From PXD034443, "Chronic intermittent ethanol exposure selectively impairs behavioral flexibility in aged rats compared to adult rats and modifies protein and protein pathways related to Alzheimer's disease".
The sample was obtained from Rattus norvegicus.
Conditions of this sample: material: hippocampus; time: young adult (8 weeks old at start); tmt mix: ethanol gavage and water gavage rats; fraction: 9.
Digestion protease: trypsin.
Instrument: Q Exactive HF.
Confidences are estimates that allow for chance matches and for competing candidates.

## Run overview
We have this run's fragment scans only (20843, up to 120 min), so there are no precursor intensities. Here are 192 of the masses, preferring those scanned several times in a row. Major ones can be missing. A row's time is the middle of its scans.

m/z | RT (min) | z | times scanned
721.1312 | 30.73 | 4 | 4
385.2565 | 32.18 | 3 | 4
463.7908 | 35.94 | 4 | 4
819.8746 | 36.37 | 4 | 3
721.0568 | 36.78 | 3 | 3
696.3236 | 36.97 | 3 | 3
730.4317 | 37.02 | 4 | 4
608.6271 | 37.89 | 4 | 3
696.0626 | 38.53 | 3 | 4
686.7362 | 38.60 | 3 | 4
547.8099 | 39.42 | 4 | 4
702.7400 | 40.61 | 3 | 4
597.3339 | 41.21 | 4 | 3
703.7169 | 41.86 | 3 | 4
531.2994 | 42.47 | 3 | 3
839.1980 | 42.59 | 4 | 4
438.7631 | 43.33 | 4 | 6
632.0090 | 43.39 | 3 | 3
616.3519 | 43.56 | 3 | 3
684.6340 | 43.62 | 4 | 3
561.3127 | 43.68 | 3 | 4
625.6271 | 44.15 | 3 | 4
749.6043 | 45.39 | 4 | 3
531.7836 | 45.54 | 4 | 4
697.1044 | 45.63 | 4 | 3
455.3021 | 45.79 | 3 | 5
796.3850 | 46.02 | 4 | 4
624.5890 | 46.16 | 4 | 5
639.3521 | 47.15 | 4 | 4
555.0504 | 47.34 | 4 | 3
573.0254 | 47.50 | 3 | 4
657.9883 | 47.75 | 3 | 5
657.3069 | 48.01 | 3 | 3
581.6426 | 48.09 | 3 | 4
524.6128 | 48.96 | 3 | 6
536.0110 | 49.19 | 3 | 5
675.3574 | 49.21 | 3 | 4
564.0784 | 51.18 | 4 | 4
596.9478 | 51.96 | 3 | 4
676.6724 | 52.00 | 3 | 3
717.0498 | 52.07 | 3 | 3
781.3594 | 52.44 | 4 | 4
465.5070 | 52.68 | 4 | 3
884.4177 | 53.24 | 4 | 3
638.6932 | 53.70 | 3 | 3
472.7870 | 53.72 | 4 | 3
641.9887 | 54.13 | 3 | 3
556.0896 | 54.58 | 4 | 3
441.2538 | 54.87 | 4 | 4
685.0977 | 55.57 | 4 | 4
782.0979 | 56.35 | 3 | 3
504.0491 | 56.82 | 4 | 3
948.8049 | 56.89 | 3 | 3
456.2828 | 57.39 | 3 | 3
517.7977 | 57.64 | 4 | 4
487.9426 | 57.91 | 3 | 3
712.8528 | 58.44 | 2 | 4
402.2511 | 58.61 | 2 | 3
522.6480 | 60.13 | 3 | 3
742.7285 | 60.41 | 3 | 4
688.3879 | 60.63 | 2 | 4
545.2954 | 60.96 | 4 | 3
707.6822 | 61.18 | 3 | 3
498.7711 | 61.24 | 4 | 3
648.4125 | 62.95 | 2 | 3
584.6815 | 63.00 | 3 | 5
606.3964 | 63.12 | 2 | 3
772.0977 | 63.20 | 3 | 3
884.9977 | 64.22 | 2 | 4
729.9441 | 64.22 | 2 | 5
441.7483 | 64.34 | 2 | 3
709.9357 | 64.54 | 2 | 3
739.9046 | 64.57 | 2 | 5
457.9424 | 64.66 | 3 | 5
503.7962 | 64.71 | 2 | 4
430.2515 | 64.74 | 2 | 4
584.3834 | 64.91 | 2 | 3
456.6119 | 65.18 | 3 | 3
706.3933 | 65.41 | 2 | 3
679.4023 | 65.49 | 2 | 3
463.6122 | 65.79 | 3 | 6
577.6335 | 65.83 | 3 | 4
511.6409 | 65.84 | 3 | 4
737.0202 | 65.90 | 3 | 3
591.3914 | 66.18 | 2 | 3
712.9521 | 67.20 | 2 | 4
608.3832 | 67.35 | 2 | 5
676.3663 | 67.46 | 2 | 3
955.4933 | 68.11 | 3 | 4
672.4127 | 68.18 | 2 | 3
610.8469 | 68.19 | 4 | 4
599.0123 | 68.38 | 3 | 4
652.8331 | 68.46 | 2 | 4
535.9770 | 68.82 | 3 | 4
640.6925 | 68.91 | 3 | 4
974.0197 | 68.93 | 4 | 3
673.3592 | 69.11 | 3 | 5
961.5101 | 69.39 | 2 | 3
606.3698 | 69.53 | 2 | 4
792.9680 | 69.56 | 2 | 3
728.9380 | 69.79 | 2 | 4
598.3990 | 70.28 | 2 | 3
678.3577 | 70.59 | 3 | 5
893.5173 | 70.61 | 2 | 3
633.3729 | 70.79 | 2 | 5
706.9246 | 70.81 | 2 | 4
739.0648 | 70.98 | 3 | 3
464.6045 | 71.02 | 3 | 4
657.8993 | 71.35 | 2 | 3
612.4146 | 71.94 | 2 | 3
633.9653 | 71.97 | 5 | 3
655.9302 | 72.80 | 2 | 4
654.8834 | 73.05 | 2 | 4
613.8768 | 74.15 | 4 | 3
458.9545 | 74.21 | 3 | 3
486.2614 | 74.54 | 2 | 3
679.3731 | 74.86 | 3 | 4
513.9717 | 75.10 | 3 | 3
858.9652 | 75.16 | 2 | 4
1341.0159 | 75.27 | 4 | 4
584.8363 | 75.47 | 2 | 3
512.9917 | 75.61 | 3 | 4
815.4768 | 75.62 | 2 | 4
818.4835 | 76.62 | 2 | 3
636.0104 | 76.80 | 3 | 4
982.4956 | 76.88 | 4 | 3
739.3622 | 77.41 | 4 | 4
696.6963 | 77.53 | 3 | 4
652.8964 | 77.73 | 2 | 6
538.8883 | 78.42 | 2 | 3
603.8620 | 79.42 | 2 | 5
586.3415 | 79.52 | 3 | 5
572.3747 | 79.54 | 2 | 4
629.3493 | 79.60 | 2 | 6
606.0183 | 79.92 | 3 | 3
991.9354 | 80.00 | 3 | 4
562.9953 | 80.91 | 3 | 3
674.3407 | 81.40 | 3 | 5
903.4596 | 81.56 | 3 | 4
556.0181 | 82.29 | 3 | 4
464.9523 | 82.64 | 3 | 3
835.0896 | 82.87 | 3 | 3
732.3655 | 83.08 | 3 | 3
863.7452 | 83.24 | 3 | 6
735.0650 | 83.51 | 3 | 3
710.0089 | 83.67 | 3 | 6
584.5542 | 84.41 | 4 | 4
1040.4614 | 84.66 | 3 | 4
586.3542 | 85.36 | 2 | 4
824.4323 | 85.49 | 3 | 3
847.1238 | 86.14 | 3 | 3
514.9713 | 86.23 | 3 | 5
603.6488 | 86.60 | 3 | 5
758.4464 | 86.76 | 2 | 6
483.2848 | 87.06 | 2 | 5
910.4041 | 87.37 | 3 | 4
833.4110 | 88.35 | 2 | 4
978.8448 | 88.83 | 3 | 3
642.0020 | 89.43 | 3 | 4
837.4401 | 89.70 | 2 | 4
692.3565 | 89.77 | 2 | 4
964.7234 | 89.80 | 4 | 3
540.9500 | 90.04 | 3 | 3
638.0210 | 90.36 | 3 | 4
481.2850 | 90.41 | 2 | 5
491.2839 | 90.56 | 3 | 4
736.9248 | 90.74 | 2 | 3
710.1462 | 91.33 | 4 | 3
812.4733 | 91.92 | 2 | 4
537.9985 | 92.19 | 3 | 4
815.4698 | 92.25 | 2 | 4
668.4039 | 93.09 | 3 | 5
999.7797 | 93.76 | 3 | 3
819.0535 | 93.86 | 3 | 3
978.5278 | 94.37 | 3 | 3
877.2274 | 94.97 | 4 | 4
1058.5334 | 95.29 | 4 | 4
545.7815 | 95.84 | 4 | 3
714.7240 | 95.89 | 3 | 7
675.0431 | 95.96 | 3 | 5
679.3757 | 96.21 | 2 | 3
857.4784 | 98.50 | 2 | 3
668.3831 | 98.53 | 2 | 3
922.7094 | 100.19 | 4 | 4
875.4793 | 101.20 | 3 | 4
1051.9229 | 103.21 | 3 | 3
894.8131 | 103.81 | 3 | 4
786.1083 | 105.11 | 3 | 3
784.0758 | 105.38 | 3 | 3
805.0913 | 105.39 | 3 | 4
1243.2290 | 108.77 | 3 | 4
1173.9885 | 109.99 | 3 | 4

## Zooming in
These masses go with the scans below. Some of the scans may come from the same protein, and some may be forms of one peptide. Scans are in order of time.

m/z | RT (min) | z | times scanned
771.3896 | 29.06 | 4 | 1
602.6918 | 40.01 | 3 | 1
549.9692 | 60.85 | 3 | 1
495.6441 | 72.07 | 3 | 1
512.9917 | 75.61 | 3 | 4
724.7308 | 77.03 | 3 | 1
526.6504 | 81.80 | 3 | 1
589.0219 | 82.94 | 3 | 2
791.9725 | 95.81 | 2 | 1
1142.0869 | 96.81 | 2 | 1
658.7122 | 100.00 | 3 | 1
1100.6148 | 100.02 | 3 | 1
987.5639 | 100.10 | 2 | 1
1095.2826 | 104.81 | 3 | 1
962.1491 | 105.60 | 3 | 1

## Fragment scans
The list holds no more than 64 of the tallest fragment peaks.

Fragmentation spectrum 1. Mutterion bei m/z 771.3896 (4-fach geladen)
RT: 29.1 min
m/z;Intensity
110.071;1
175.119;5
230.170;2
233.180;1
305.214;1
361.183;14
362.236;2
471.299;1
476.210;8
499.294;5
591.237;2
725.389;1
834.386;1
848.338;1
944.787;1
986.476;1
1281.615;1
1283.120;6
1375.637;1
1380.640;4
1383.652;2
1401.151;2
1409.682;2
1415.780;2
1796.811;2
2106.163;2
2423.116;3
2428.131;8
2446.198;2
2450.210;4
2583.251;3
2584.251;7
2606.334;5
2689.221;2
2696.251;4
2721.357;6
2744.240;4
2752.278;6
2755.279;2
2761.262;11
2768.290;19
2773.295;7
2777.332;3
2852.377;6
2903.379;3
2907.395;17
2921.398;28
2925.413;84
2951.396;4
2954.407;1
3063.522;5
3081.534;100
Assignments: y1 +R (175.119); y3 +GE (361.183); y4 +D (476.210); y5 +D (591.237); y7 +QE (848.338); y9 +K[+304.2071]E (1409.682); y11 2+ +EE (834.386); y12 +E (1796.811); y16 (2584.251); b1 +[+304.2071]-G (362.236); b2 +H (499.294); b4 +PE (725.389); b7 +K[+304.2071]EE (1415.780); b10 +EEK[+304.2071] (2106.163); a2 (471.299); imm(H) (110.071); cleaved tag (305.214)
Interpretation: [+304.2071]-GHPEK[+304.2071]EEEEK[+304.2071]EQEDDGER (prob. 90%)
Protein: Calpain-15 (Capn15, A0A0G2KAS0)

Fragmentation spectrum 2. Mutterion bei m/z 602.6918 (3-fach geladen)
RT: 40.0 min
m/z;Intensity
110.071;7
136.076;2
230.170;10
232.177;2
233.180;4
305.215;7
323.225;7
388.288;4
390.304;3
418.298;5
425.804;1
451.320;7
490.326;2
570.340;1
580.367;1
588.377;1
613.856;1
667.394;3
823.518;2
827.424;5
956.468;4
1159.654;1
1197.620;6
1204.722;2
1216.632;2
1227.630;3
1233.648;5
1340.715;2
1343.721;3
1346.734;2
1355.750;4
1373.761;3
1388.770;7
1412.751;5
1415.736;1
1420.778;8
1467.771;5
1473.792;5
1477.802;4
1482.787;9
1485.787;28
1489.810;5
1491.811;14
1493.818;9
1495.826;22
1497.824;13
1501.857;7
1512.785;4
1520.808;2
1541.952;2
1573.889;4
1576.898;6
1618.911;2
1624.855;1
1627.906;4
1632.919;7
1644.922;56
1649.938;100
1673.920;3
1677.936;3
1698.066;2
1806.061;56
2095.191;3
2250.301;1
Assignments: y1 +K[+304.2071] (451.320); y2 +E (580.367); y3 +S (667.394); y4 +C[+57.0215] (827.424); y5 +E (956.468); y6 +K[+304.2071] (1388.770); b1 +[+304.2071]-I (418.298); b2 2+ +K[+304.2071] (425.804); b3 2+ +E (490.326); b4 2+ +C[+57.0215] (570.340); b5 2+ +S (613.856); b6 +E (1355.750); a1 (390.304); parent (1806.061); cleaved tag (305.215)
Interpretation: [+304.2071]-IK[+304.2071]EC[+57.0215]SEK[+304.2071] (prob. 90%)
Protein: Cytoskeleton-associated protein 5 (Ckap5, A0A8I6ALB1)

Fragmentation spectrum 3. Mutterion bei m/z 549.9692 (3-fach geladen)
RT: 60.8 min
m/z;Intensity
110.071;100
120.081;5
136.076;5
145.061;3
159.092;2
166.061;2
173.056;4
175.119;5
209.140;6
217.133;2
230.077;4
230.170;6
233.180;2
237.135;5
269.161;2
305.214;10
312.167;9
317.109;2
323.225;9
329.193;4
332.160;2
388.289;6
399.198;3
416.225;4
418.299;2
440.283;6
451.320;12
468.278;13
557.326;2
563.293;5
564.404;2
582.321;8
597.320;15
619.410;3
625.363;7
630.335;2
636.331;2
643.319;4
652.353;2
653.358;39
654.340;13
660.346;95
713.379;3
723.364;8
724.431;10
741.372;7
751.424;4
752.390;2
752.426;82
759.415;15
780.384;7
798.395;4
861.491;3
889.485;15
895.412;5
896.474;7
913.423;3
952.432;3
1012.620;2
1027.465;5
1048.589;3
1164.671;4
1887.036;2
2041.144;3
Assignments: y1 +R (175.119); y3 +PG (329.193); y4 +S (416.225); y5 +F (563.293); y6 +P (660.346); y7 +V (759.415); y8 +H (896.474); b3 +[+304.2071]-GYG (582.321); b4 +A (653.358); b5 +V (752.426); b6 +H (889.485); y3-NH3 (312.167); y4-NH3 (399.198); y6-NH3 (643.319); a4 (625.363); a5 (724.431); a6 (861.491); int. VH-CO (209.140); int. VH (237.135); int. PFS (332.160); imm(H) (110.071); imm(F) (120.081); imm(Y) (136.076); cleaved tag (305.214)
Interpretation: [+304.2071]-GYGAVHVPFSPGR (prob. 95%)
Protein: B9 domain-containing protein 1 (B9d1, P0C5J2)

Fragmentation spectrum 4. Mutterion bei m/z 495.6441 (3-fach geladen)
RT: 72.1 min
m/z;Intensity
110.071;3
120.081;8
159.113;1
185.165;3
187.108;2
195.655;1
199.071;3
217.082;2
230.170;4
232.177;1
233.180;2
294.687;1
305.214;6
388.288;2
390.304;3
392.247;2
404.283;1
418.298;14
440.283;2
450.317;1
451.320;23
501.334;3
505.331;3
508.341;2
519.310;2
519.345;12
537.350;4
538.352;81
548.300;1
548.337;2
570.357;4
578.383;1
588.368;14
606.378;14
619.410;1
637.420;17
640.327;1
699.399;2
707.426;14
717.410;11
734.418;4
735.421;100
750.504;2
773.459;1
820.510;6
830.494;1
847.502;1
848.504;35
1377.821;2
Assignments: y1 +K[+304.2071] (451.320); y2 +S (538.352); y3 +V (637.420); y4 +L (750.504); b1 +[+304.2071]-I (418.298); b2 +T (519.345); b3 +S (606.378); b4 +E (735.421); b5 +L (848.504); y3-H2O (619.410); b2-H2O (501.334); b3-H2O (588.368); b4-H2O (717.410); b5-H2O (830.494); a1 (390.304); a3 (578.383); a4 (707.426); a5 (820.510); int. VS-CO (159.113); int. VS (187.108); int. SE-H2O (199.071); int. SE (217.082); cleaved tag (305.214)
Interpretation: [+304.2071]-ITSELVSK[+304.2071] (prob. 99%)
Protein: Cytoskeleton-associated protein 5 (Ckap5, A0A8I6ALB1)

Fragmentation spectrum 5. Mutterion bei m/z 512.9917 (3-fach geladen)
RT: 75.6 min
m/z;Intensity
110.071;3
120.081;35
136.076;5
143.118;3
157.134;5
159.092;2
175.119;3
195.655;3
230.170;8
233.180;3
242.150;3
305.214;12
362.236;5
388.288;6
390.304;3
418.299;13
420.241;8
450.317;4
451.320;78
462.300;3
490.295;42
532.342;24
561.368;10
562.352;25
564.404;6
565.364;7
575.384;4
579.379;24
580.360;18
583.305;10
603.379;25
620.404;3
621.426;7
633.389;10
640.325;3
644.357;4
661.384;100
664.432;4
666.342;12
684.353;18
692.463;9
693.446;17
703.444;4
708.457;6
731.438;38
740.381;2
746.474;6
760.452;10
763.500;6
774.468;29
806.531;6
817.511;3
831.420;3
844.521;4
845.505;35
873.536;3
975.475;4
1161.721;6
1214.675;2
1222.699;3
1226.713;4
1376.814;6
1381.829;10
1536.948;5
Assignments: y1 +K[+304.2071] (451.320); y2 +Q (579.379); y3 +I (692.463); y4 +A (763.500); b1 +[+304.2071]-I (418.299); b2 +N (532.342); b3 +E (661.384); b4 +L (774.468); b5 +A (845.505); y2-H2O (561.368); y2-NH3 (562.352); y4-NH3 (746.474); b3-NH3 (644.357); a1 (390.304); a3 (633.389); a5 (817.511); int. IQ (242.150); cleaved tag (305.214)
Interpretation: [+304.2071]-INELAIQK[+304.2071] (prob. 99%)
Protein: Phosphatidylinositol 4,5-bisphosphate 3-kinase catalytic subunit beta isoform (Pik3cb, Q9Z1L0)

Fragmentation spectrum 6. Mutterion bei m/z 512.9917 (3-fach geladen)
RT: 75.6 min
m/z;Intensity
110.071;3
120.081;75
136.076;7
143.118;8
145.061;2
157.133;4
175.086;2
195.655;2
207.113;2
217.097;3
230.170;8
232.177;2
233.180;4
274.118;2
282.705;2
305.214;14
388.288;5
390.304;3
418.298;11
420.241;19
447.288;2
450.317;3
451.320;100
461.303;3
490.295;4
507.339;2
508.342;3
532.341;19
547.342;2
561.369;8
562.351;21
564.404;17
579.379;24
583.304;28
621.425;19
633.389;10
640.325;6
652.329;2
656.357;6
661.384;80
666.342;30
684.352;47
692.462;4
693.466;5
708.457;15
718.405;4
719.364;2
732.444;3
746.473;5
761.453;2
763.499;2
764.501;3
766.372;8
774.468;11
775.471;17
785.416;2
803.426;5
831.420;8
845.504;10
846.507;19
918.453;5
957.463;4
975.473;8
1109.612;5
Same precursor as scan 5 and at about the same time. The peaks in common include scan 5's b2, b3, b4, b5, y1, y2, y3 and y4.
Assignments: y1 +K[+304.2071] (451.320); y2 +Q (579.379); y3 +I (692.462); y4 +A (763.499); b1 +[+304.2071]-I (418.298); b2 +N (532.341); b3 +E (661.384); b4 +L (774.468); b5 +A (845.504); y2-H2O (561.369); y2-NH3 (562.351); y4-NH3 (746.473); a1 (390.304); a3 (633.389); cleaved tag (305.214)
Interpretation: [+304.2071]-INELAIQK[+304.2071] (prob. 99%)
Protein: Phosphatidylinositol 4,5-bisphosphate 3-kinase catalytic subunit beta isoform (Pik3cb, Q9Z1L0)

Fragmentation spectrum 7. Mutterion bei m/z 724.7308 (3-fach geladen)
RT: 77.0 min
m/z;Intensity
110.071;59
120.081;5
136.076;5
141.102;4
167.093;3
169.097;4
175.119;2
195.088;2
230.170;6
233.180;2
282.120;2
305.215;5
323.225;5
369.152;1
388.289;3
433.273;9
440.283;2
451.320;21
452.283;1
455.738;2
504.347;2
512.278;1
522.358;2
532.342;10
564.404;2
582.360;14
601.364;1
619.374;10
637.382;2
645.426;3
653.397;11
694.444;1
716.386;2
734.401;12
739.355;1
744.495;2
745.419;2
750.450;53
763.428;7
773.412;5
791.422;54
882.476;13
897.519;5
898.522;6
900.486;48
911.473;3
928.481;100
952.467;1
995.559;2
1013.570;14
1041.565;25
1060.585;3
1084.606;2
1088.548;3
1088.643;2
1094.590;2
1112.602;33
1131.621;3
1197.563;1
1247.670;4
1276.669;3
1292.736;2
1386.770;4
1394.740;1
Assignments: y1 +K[+304.2071] (451.320); y2 +M (582.360); y3 +A (653.397); y4 +P (750.450); y5 +F (897.519); y6 +Y (1060.585); y7 +A (1131.621); b1 +[+304.2071]-Q (433.273); b2 +V (532.342); b3 +S (619.374); b4 +N[+0.9840] (734.401); b5 +G (791.422); b6 +H (928.481); b7 +I (1041.565); b8 +A (1112.602); b3-H2O (601.364); b4-H2O (716.386); b5-H2O (773.412); b6-H2O 2+ (455.738); b7-H2O 2+ (512.278); b8-H2O (1094.590); a2 (504.347); a5 (763.428); a6 (900.486); a7 (1013.570); a8 (1084.606); int. PA-CO (141.102); int. GH-CO (167.093); int. PA (169.097); int. GH (195.088); imm(H) (110.071); imm(F) (120.081); imm(Y) (136.076); cleaved tag (305.215)
Interpretation: [+304.2071]-QVSN[+0.9840]GHIAYFPAMK[+304.2071] (prob. 99%)
Protein: Nck-associated protein 1 (Nckap1, P55161)

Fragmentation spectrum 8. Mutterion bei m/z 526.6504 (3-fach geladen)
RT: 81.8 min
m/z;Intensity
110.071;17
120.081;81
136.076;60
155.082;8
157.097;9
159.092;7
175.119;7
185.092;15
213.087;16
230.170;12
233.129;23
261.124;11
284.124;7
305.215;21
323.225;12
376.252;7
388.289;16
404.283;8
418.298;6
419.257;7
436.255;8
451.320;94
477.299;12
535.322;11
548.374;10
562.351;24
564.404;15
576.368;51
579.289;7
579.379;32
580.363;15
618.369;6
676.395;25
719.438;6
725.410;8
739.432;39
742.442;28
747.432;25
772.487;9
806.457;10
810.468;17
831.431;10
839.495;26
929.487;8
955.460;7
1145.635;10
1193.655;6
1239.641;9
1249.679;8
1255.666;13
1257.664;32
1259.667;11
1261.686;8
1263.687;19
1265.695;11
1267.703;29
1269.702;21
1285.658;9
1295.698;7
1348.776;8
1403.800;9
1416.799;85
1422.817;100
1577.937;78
Assignments: no ion series assigned
Interpretation: unknown

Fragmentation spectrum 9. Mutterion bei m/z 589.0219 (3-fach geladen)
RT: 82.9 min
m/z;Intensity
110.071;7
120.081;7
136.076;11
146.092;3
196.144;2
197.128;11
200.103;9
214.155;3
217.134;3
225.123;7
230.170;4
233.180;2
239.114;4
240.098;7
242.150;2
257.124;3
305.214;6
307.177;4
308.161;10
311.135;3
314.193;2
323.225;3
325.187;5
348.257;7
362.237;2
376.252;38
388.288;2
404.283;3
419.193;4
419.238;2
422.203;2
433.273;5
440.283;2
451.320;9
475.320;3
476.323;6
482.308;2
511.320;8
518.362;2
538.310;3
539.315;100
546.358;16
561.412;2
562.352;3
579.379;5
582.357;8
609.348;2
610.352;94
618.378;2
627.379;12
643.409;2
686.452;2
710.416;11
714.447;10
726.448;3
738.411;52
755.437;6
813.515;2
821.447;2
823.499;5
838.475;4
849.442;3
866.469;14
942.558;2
Assignments: y1 +K[+304.2071] (451.320); y2 +Q (579.379); y3 +F (726.448); y4 +P (823.499); y8 2+ (610.352); b1 +[+304.2071]-G (362.237); b2 +A (433.273); b3 +L (546.358); b4 +P (643.409); b5 +A (714.447); b6 +V (813.515); b7 +E (942.558); y2-NH3 (562.352); a3 (518.362); a5 (686.452); imm(F) (120.081); cleaved tag (305.214)
Interpretation: [+304.2071]-GALPAVEPFQK[+304.2071] (prob. 99%)
Protein: DNA-directed RNA polymerases I and III subunit RPAC2 (Polr1d, A0A8I6AK96)

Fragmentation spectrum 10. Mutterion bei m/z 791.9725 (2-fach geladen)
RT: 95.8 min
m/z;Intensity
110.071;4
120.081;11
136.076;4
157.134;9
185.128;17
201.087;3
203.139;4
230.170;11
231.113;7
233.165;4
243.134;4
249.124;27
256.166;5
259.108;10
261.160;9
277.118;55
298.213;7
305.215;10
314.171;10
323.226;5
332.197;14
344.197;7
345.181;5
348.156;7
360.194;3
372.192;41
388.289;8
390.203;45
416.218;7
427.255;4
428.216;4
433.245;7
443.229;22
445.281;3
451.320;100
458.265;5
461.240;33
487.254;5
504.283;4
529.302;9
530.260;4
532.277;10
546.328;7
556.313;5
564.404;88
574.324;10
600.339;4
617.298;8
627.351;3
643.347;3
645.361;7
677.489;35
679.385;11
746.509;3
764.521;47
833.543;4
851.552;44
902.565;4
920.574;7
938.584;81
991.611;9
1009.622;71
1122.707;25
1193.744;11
Assignments: y1 +K[+304.2071] (451.320); y2 +L (564.404); y3 +L (677.489); y4 +S (764.521); y5 +S (851.552); y6 +S (938.584); y7 +A (1009.622); y8 +L (1122.707); y9 +A (1193.744); b2 +EF (277.118); b3 +L (390.203); b4 +A (461.240); b5 +L (574.324); b6 +A (645.361); y4-H2O (746.509); y5-H2O (833.543); y6-H2O (920.574); y7-H2O (991.611); b2-H2O (259.108); b3-H2O (372.192); b4-H2O (443.229); b5-H2O (556.313); b6-H2O (627.351); a2 (249.124); a4 (433.245); a5 (546.328); int. LA-CO (157.134); int. LA (185.128); int. FL-CO (233.165); int. ALA (256.166); int. FL (261.160); int. LAL (298.213); int. FLA (332.197); int. FLAL (445.281); imm(F) (120.081); cleaved tag (305.215)
Interpretation: EFLALASSSLLK[+304.2071] (prob. 99%)
Protein: Nck-associated protein 1 (Nckap1, P55161)

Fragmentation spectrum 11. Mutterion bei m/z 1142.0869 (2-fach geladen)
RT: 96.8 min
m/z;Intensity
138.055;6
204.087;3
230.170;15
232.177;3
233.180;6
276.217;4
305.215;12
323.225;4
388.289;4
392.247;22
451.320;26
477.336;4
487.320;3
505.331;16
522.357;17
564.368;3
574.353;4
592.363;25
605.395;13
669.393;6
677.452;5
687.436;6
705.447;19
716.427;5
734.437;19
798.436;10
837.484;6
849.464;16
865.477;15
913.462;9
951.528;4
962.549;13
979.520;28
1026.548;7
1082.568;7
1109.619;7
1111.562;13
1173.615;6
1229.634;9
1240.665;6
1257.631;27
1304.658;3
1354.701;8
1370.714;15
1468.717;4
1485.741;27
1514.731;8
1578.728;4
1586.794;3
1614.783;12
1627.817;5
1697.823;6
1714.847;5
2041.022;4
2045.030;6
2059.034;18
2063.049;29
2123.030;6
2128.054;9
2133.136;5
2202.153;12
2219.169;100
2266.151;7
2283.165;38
Assignments: y1 +K[+304.2071] (451.320); y2 +A (522.357); y3 +M[+15.9949] (669.393); y4 +E (798.436); y5 +D (913.462); y6 +L (1026.548); y7 +F (1173.615); y8 +M (1304.658); y10 +C[+57.0215]N (1578.728); b1 +[+304.2071]-S (392.247); b2 +L (505.331); b3 +S (592.363); b4 +L (705.447); b5 +C[+57.0215] (865.477); b6 +N (979.520); b8 +MF (1257.631); b9 +L (1370.714); b10 +D (1485.741); b11 +E (1614.783); y3-CH4SO (605.395); y4-CH4SO (734.437); y5-CH4SO (849.464); y6-CH4SO (962.549); y7-CH4SO (1109.619); y8-CH4SO (1240.665); y9-CH4SO (1354.701); y10-CH4SO (1514.731); y11-CH4SO (1627.817); y12-CH4SO (1714.847); b2-H2O (487.320); b3-H2O (574.353); b4-H2O (687.436); b10-NH3 (1468.717); b12-CH4SO (1697.823); a2 (477.336); a3 (564.368); a4 (677.452); a5 (837.484); a6 (951.528); a8 (1229.634); a11 (1586.794); parent (2283.165); cleaved tag (305.215)
Interpretation: [+304.2071]-SLSLC[+57.0215]NMFLDEM[+15.9949]AK[+304.2071] (prob. 99%)
Protein: Nck-associated protein 1 (Nckap1, P55161)

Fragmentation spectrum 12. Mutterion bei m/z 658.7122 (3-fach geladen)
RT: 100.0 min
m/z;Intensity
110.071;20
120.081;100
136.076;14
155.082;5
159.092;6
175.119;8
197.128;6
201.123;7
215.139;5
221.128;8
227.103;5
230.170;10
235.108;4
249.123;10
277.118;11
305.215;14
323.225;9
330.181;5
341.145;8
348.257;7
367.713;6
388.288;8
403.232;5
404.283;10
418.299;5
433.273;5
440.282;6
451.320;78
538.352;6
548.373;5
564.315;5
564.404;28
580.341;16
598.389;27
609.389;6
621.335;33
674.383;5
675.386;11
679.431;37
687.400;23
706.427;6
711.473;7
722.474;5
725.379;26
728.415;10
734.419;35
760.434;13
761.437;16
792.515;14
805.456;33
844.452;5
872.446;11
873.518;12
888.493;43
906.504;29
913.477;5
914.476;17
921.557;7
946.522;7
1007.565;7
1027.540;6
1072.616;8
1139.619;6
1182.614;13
Assignments: y1 +K[+304.2071] (451.320); y2 +L (564.404); y3 +D (679.431); y4 +I (792.515); y5 +E (921.557); b1 +[+304.2071]-V (404.283); b2 +C[+57.0215] (564.315); b3 +G (621.335); b4 +L (734.419); b5 +A (805.456); b6 +T (906.504); b8 +FE (1182.614); b6-H2O (888.493); a4 (706.427); int. TF-CO (221.128); int. TF (249.123); int. FE (277.118); imm(F) (120.081); cleaved tag (305.215)
Interpretation: [+304.2071]-VC[+57.0215]GLATFEIDLK[+304.2071] (prob. 99%)
Protein: Density-regulated protein (Denr, B0BNB2)

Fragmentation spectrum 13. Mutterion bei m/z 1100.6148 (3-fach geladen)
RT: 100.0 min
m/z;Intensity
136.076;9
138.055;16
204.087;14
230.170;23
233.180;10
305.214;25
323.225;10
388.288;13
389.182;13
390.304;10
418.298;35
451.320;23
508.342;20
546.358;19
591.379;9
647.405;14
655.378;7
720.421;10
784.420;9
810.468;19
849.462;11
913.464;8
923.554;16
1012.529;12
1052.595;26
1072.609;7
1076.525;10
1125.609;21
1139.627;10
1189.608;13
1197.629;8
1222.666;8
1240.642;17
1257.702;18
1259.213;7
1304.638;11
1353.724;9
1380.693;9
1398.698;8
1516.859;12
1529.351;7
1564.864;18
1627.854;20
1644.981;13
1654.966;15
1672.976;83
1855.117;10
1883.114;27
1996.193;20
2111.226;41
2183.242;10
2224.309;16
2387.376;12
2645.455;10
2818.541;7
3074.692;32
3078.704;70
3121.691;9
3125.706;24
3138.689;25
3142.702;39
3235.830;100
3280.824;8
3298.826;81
Assignments: y1 +K[+304.2071] (451.320); y2 +G (508.342); y3 +M[+15.9949] (655.378); y4 +E (784.420); y5 +E (913.464); y6 +Y (1076.525); y7 +L (1189.608); y8 +D (1304.638); y11 +PII (1627.854); b1 +[+304.2071]-I (418.298); b2 +Q (546.358); b3 +T (647.405); b4 +Y (810.468); b5 +L (923.554); b6 +E (1052.595); b7 +S (1139.627); b9 +TK[+304.2071] (1672.976); b11 +PI (1883.114); b12 +I (1996.193); b13 +D (2111.226); b14 +L (2224.309); b15 +Y (2387.376); b17 +EE (2645.455); y3-CH4SO (591.379); y4-CH4SO (720.421); y5-CH4SO (849.462); y6-CH4SO (1012.529); y7-CH4SO (1125.609); y8-CH4SO (1240.642); y9-CH4SO (1353.724); y19-CH4SO (2818.541); b8-H2O (1222.666); b9-H2O (1654.966); a1 (390.304); a9 (1644.981); a11 (1855.117); imm(Y) (136.076); cleaved tag (305.214)
Interpretation: [+304.2071]-IQTYLESTK[+304.2071]PIIDLYEEM[+15.9949]GK[+304.2071] (prob. 99%)
Protein: UMP-CMP kinase (Cmpk1, Q4KM73)

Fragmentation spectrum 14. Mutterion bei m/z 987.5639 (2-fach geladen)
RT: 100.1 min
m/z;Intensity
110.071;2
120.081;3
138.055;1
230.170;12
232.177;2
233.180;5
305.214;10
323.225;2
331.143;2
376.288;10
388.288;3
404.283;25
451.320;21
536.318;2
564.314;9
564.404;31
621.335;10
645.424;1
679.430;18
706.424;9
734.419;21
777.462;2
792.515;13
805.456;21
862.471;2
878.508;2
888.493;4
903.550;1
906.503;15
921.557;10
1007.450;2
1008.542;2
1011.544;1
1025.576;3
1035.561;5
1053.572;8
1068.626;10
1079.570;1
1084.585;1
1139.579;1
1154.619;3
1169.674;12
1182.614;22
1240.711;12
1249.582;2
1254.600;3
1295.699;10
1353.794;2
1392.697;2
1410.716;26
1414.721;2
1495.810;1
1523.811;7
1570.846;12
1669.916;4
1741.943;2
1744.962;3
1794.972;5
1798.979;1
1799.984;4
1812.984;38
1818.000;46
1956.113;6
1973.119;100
Same neutral mass as scan 12, in a different charge state and at about the same time. Shared peaks include scan 12's b5, b6, b8, y1, y2, y3, y4 and y5.
Assignments: y1 +K[+304.2071] (451.320); y2 +L (564.404); y3 +D (679.430); y4 +I (792.515); y5 +E (921.557); y6 +F (1068.626); y7 +T (1169.674); y8 +A (1240.711); y9 +L (1353.794); y11 +C[+57.0215]G (1570.846); b1 +[+304.2071]-V (404.283); b2 +C[+57.0215] (564.314); b3 +G (621.335); b4 +L (734.419); b5 +A (805.456); b6 +T (906.503); b7 +F (1053.572); b8 +E (1182.614); b9 +I (1295.699); b10 +D (1410.716); b11 +L (1523.811); y5-H2O (903.550); b6-H2O (888.493); b7-H2O (1035.561); a1 (376.288); a2 (536.318); a4 (706.424); a5 (777.462); a6 (878.508); a7 (1025.576); a8 (1154.619); a11 (1495.810); int. C[+57.0215]GL (331.143); imm(F) (120.081); cleaved tag (305.214)
Interpretation: [+304.2071]-VC[+57.0215]GLATFEIDLK[+304.2071] (prob. 99%)
Protein: Density-regulated protein (Denr, B0BNB2)

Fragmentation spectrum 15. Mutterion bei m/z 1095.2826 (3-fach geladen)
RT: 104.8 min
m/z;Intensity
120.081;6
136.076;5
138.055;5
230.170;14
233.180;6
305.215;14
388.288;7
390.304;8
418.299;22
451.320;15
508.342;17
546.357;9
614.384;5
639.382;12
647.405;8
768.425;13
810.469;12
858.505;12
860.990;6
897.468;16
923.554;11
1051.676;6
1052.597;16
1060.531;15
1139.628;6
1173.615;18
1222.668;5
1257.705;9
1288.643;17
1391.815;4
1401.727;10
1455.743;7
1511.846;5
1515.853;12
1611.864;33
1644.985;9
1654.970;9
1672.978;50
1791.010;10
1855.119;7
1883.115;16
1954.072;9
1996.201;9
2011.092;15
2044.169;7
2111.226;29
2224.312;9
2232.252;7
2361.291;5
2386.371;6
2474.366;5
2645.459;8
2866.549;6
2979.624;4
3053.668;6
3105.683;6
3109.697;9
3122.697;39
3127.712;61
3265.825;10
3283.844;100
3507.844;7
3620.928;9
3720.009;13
Against scan 13, the neutral mass is about 16.00 Da lighter. Shared peaks include that scan's b9, b11, b12, b13, b14, b17, y1 and y2. Moved by the same mass: scan 13's y3 to 639.382, y4 to 768.425, y5 to 897.468, y6 to 1060.531, y7 to 1173.615.
Assignments: y1 +K[+304.2071] (451.320); y2 +G (508.342); y3 +M (639.382); y4 +E (768.425); y5 +E (897.468); y6 +Y (1060.531); y7 +L (1173.615); y8 +D (1288.643); y9 +I (1401.727); y11 +PI (1611.864); y12 +K[+304.2071] (2044.169); y14 +ST (2232.252); y15 +E (2361.291); y16 +L (2474.366); y19 +QTY (2866.549); b1 +[+304.2071]-I (418.299); b2 +Q (546.357); b3 +T (647.405); b4 +Y (810.469); b5 +L (923.554); b6 +E (1052.597); b7 +S (1139.628); b9 +TK[+304.2071] (1672.978); b11 +PI (1883.115); b12 +I (1996.201); b13 +D (2111.226); b14 +L (2224.312); b17 +YEE (2645.459); b8-H2O (1222.668); b9-H2O (1654.970); a1 (390.304); a9 (1644.985); a11 (1855.119); parent (3283.844); imm(Y) (136.076); cleaved tag (305.215)
Interpretation: [+304.2071]-IQTYLESTK[+304.2071]PIIDLYEEMGK[+304.2071] (prob. 99%)
Protein: UMP-CMP kinase (Cmpk1, Q4KM73)

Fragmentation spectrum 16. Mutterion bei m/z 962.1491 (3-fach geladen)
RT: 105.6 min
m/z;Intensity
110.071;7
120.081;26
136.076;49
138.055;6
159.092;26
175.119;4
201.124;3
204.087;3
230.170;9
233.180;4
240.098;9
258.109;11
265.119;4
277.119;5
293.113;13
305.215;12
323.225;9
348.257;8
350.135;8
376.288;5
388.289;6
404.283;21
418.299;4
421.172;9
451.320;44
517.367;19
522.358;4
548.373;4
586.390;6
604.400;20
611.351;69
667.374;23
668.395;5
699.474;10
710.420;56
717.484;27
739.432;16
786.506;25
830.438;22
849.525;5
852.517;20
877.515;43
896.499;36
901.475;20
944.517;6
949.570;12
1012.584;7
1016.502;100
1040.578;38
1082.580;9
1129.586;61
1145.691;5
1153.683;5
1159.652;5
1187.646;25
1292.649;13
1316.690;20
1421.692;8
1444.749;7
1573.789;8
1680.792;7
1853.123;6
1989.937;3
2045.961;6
Assignments: y1 +K[+304.2071] (451.320); y2 +C[+57.0215] (611.351); y3 +V (710.420); y4 +W (896.499); y5 +W (1082.580); b1 +[+304.2071]-V (404.283); b2 +I (517.367); b3 +S (604.400); b4 +I (717.484); b5 +C[+57.0215] (877.515); b6 +Y (1040.578); b7 +F (1187.646); b8 +E (1316.690); b9 +Q (1444.749); b10 +E (1573.789); b3-H2O (586.390); b4-H2O (699.474); a1 (376.288); a5 (849.525); a6 (1012.584); a7 (1159.652); int. IS (201.124); int. EQ-H2O (240.098); int. EQ (258.109); int. FE (277.119); imm(F) (120.081); imm(Y) (136.076); imm(W) (159.092); cleaved tag (305.215)
Interpretation: [+304.2071]-VISIC[+57.0215]YFEQENDWWVC[+57.0215]K[+304.2071] (prob. 99%)
Protein: Actin-related protein 2/3 complex subunit 1B (Arpc1b, O88656)

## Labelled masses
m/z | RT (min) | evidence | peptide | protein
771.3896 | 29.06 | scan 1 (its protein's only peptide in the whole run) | [+304.2071]-GHPEK[+304.2071]EEEEK[+304.2071]EQEDDGER | Capn15 (rests on one peptide)
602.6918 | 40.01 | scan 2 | [+304.2071]-IK[+304.2071]EC[+57.0215]SEK[+304.2071] | Ckap5
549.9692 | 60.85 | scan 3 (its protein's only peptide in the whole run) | [+304.2071]-GYGAVHVPFSPGR | B9d1 (rests on one peptide)
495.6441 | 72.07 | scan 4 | [+304.2071]-ITSELVSK[+304.2071] | Ckap5
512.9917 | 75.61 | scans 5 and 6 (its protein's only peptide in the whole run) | [+304.2071]-INELAIQK[+304.2071] | Pik3cb (rests on one peptide)
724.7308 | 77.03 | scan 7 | [+304.2071]-QVSN[+0.9840]GHIAYFPAMK[+304.2071] | Nckap1
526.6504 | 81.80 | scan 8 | unassigned | -
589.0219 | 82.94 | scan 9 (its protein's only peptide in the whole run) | [+304.2071]-GALPAVEPFQK[+304.2071] | Polr1d (rests on one peptide)
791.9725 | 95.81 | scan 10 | EFLALASSSLLK[+304.2071] | Nckap1
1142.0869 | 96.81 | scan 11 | [+304.2071]-SLSLC[+57.0215]NMFLDEM[+15.9949]AK[+304.2071] | Nckap1
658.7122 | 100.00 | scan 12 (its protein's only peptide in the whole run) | [+304.2071]-VC[+57.0215]GLATFEIDLK[+304.2071] | Denr (rests on one peptide)
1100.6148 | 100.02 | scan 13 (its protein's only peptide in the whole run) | [+304.2071]-IQTYLESTK[+304.2071]PIIDLYEEM[+15.9949]GK[+304.2071] | Cmpk1 (rests on one peptide)
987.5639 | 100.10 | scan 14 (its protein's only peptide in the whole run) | [+304.2071]-VC[+57.0215]GLATFEIDLK[+304.2071] | Denr (rests on one peptide)
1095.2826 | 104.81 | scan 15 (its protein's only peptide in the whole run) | [+304.2071]-IQTYLESTK[+304.2071]PIIDLYEEMGK[+304.2071] | Cmpk1 (rests on one peptide)
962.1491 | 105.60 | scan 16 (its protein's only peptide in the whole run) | [+304.2071]-VISIC[+57.0215]YFEQENDWWVC[+57.0215]K[+304.2071] | Arpc1b (rests on one peptide)

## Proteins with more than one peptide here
- Scans 2 and 4: 2 peptides of Cytoskeleton-associated protein 5 (Ckap5, A0A8I6ALB1). These scans cover residues 490-496 and 861-868 of its 2040 residues.
- Scans 7, 10 and 11: 3 peptides of Nck-associated protein 1 (Nckap1, P55161). These scans cover residues 595-608, 799-812 and 1057-1068 of its 1128 residues.